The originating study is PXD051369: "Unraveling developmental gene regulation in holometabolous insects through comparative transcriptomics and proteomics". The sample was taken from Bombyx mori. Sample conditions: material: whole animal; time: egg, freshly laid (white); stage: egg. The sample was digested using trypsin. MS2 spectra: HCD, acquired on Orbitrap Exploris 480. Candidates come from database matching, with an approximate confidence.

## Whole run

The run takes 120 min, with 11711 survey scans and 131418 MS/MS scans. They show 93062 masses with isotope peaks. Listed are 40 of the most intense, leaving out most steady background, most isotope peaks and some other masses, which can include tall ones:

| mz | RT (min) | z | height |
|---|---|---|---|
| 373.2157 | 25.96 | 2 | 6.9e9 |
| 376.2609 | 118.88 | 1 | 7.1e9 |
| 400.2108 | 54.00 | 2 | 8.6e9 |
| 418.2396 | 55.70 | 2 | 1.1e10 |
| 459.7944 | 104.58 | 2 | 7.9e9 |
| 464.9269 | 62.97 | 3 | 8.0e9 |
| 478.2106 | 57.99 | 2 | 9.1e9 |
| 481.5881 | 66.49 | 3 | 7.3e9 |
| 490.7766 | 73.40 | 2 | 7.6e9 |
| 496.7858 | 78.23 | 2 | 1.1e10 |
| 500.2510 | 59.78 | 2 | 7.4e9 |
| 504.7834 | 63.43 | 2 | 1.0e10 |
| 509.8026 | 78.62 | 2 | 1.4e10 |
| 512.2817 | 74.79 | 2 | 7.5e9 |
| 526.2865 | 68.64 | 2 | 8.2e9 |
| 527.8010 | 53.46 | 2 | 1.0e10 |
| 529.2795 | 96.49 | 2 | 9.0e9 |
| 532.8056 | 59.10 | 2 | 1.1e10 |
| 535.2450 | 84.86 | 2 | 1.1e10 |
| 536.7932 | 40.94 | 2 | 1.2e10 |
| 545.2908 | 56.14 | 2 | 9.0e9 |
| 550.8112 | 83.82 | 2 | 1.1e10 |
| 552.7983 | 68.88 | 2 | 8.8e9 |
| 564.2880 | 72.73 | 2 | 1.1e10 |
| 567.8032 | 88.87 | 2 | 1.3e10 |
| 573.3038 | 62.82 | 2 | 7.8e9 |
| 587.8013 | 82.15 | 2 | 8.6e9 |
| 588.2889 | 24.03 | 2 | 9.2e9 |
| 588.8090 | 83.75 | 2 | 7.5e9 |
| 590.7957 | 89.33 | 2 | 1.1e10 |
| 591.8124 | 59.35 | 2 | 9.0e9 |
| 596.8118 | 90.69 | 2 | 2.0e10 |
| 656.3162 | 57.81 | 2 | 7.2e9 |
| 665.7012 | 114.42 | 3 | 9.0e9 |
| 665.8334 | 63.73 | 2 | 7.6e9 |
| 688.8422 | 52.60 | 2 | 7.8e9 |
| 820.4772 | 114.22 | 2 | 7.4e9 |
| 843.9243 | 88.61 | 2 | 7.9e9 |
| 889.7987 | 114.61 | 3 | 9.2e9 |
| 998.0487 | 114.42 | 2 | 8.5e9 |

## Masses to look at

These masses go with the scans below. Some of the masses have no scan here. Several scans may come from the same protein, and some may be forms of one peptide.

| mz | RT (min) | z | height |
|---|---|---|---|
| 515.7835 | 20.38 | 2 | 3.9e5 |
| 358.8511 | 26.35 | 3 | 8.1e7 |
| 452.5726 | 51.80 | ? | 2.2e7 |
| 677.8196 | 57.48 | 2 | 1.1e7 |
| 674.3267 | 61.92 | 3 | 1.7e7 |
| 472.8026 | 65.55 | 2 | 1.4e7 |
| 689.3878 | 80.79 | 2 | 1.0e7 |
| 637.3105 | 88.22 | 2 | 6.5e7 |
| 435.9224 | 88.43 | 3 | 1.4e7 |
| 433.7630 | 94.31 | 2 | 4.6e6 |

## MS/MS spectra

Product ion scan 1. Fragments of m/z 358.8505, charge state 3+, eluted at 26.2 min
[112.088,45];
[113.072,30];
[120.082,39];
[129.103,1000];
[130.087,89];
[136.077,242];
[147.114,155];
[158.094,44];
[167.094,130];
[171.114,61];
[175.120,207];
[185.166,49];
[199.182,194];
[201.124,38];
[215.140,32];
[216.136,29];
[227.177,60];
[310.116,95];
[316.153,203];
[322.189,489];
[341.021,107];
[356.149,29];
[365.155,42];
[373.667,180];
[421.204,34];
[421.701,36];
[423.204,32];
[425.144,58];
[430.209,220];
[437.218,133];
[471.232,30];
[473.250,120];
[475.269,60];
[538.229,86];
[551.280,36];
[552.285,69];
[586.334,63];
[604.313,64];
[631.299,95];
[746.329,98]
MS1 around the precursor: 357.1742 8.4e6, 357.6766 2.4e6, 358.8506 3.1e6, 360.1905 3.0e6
Top hit: unidentified

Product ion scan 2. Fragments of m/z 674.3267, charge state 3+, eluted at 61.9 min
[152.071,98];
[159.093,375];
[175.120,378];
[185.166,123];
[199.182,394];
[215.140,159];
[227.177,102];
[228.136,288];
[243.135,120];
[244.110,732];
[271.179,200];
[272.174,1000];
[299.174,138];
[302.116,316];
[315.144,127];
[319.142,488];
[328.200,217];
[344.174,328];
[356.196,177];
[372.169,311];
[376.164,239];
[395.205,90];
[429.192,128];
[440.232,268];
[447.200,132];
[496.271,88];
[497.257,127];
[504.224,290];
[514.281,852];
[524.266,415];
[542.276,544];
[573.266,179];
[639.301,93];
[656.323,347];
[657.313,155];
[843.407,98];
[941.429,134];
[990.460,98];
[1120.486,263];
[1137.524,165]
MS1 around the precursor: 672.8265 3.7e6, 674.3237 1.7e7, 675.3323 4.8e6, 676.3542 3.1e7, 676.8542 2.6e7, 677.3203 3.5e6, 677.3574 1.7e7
Top hit: not identified

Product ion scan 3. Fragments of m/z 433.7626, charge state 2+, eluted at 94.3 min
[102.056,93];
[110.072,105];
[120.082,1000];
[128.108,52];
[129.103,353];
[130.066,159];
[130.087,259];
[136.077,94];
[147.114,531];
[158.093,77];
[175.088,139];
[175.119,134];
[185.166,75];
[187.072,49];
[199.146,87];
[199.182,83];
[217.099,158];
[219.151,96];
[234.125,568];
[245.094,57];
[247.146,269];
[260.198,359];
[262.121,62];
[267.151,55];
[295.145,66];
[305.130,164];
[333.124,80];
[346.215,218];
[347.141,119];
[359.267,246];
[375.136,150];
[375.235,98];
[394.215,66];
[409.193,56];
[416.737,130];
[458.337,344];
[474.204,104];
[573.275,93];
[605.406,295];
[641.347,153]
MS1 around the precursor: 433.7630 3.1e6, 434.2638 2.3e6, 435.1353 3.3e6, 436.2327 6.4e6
Top hit: NFFVVIK, firm, 99%
Fragment annotation: 120.082 = imm. F | 129.103 = y1-H2O | 130.087 = y1-NH3 | 147.114 = y1 | 199.146 = internal VV | 219.151 = internal FV-CO | 234.125 = a2 | 245.094 = b2-NH3 | 247.146 = internal FV | 260.198 = y2 | 262.121 = b2 | 267.151 = internal FF-CO | 295.145 = internal FF | 346.215 = internal FVV | 359.267 = y3 | 394.215 = internal FFV | 409.193 = b3 | 458.337 = y4 | 605.406 = y5

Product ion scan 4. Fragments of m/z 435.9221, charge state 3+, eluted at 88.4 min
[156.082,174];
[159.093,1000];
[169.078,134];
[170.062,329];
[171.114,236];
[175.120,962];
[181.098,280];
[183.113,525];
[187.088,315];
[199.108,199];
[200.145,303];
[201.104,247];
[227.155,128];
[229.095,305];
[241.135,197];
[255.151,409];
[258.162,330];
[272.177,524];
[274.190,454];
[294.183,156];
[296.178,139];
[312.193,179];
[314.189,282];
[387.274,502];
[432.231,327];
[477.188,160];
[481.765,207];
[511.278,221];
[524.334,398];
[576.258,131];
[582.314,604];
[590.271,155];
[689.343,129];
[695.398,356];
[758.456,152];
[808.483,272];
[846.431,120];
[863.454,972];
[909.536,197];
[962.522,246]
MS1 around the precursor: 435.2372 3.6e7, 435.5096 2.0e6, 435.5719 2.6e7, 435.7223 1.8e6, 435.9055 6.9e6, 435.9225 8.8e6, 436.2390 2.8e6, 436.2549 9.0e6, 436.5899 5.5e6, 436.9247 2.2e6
Top hit: WLPTLIAAQHR, firm, 99%
Fragment annotation: 159.093 = imm. W | 175.120 = y1 | 272.177 = a2 | 294.183 = internal LPT-H2O | 312.193 = internal LPT | 511.278 = y4 | 582.314 = y5 | 695.398 = y6 | 808.483 = y7 | 909.536 = y8

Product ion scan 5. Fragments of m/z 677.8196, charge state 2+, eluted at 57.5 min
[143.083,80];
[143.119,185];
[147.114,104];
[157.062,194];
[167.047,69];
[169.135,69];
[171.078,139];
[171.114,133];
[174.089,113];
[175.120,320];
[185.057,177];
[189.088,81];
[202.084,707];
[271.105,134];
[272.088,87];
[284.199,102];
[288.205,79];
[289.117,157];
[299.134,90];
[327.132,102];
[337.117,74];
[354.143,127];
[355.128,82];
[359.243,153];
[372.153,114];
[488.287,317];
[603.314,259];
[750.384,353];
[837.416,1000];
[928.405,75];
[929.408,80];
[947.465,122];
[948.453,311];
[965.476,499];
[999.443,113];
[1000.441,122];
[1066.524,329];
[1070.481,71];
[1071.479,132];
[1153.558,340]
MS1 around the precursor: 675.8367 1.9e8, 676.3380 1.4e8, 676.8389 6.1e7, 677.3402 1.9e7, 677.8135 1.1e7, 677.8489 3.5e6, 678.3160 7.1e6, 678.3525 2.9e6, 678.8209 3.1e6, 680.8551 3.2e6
Top hit: SNSTQSFDEALR, firm, 99%
Fragment annotation: 171.078 = internal ST-H2O | 174.089 = a2 | 175.120 = y1 | 185.057 = b2-NH3 | 189.088 = internal ST | 202.084 = b2 | 271.105 = b3-H2O | 272.088 = b3-NH3 | 288.205 = y2 | 289.117 = b3 | 359.243 = y3 | 372.153 = b4-H2O | 488.287 = y4 | 603.314 = y5 | 750.384 = y6 | 837.416 = y7 | 947.465 = y8-H2O | 948.453 = y8-NH3 | 965.476 = y8 | 1066.524 = y9 | 1153.558 = y10

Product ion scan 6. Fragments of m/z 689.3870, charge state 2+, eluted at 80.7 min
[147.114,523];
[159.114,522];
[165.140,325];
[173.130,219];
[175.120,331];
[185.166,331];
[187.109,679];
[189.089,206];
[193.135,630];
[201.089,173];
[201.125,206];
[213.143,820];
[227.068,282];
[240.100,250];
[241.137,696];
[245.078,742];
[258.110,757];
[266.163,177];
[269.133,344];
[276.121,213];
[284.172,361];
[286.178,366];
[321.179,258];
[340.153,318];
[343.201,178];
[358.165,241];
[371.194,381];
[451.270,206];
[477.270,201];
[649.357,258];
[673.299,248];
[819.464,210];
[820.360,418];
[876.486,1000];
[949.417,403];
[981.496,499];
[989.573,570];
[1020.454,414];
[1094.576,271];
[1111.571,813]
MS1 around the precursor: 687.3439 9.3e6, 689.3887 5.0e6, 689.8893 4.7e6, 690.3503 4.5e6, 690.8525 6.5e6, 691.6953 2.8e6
Top hit: TSSIIGGITAGVSSK, firm, 99%
Fragment annotation: 147.114 = y1 | 189.089 = b2 | 258.110 = b3-H2O | 276.121 = b3 | 286.178 = internal ITA | 321.179 = y3 | 343.201 = internal GITA | 371.194 = b4-H2O | 477.270 = y5 | 649.357 = y7 | 819.464 = y9 | 876.486 = y10 | 989.573 = y11
Further peaks fit a co-eluting peptide: EDLAEFMEEHK [z=2] - 245.078 = b2 | 284.172 = y2 | 358.165 = b3 | 673.299 = y5 | 949.417 = y7 | 1020.454 = y8

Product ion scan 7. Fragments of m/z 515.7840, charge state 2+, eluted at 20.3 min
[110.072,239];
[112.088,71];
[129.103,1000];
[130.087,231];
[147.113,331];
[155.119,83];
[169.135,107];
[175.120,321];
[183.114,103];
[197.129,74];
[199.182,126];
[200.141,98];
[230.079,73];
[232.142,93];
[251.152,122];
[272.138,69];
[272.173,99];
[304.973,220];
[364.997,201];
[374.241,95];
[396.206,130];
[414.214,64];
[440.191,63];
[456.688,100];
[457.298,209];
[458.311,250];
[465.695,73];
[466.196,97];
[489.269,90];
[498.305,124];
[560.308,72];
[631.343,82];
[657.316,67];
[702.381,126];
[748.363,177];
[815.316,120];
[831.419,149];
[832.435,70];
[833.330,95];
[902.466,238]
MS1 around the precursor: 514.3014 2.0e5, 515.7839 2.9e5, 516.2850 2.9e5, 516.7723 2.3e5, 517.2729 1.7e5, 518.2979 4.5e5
Top hit: KAEAAADNLK, firm, 99%
Fragment annotation: 129.103 = y1-H2O | 130.087 = y1-NH3 | 147.113 = y1 | 183.114 = b2-NH3 | 200.141 = b2 | 374.241 = y3 | 489.269 = y4 | 560.308 = y5 | 631.343 = y6 | 657.316 = b7 | 702.381 = y7 | 831.419 = y8 | 902.466 = y9

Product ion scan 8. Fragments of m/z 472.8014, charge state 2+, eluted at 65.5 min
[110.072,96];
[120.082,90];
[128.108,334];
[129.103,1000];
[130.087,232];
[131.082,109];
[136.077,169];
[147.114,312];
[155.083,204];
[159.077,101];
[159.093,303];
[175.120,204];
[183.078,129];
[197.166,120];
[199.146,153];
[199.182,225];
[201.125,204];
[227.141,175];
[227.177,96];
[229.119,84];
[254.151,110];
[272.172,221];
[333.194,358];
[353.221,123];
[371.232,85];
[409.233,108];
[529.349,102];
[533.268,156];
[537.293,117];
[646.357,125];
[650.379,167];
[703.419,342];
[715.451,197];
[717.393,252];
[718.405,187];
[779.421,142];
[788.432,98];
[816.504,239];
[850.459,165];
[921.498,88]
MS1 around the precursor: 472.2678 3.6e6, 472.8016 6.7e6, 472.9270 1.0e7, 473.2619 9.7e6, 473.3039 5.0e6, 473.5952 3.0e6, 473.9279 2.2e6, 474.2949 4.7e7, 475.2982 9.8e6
Top hit: KLGITVWK, firm, 99%
Fragment annotation: 129.103 = y1-H2O | 130.087 = y1-NH3 | 147.114 = y1 | 159.093 = imm. W | 333.194 = y2 | 703.419 = y6 | 816.504 = y7

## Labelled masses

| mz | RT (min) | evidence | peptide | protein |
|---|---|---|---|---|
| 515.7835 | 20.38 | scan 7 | KAEAAADNLK | Ubiquitin-like modifier-activating enzyme ATG7 (A0A8R1WLU5) |
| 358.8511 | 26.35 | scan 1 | unassigned | - |
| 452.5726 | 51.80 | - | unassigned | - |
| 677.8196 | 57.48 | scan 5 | SNSTQSFDEALR | Tumor protein D54 (A0A8R2AJI9) |
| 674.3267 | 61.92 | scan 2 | unassigned | - |
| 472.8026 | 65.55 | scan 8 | KLGITVWK | Tumor protein D54 (A0A8R2AJI9) |
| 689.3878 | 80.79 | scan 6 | TSSIIGGITAGVSSK | Tumor protein D54 (A0A8R2AJI9) |
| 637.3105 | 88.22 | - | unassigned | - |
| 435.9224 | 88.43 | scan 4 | WLPTLIAAQHR | Ubiquitin-like modifier-activating enzyme ATG7 (A0A8R1WLU5) |
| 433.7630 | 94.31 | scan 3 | NFFVVIK | Ubiquitin-like modifier-activating enzyme ATG7 (A0A8R1WLU5) |

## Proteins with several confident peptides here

- Scans 3, 4 and 7: 3 peptides of Ubiquitin-like modifier-activating enzyme ATG7 (101745625, A0A8R1WLU5). These scans cover residues 188-194, 406-415 and 473-483 of its 681 residues.
- Scans 5, 6 and 8: 3 peptides of Tumor protein D54 (A0A8R2AJI9). These scans cover residues 194-201, 254-268 and 300-311 of its 328 residues.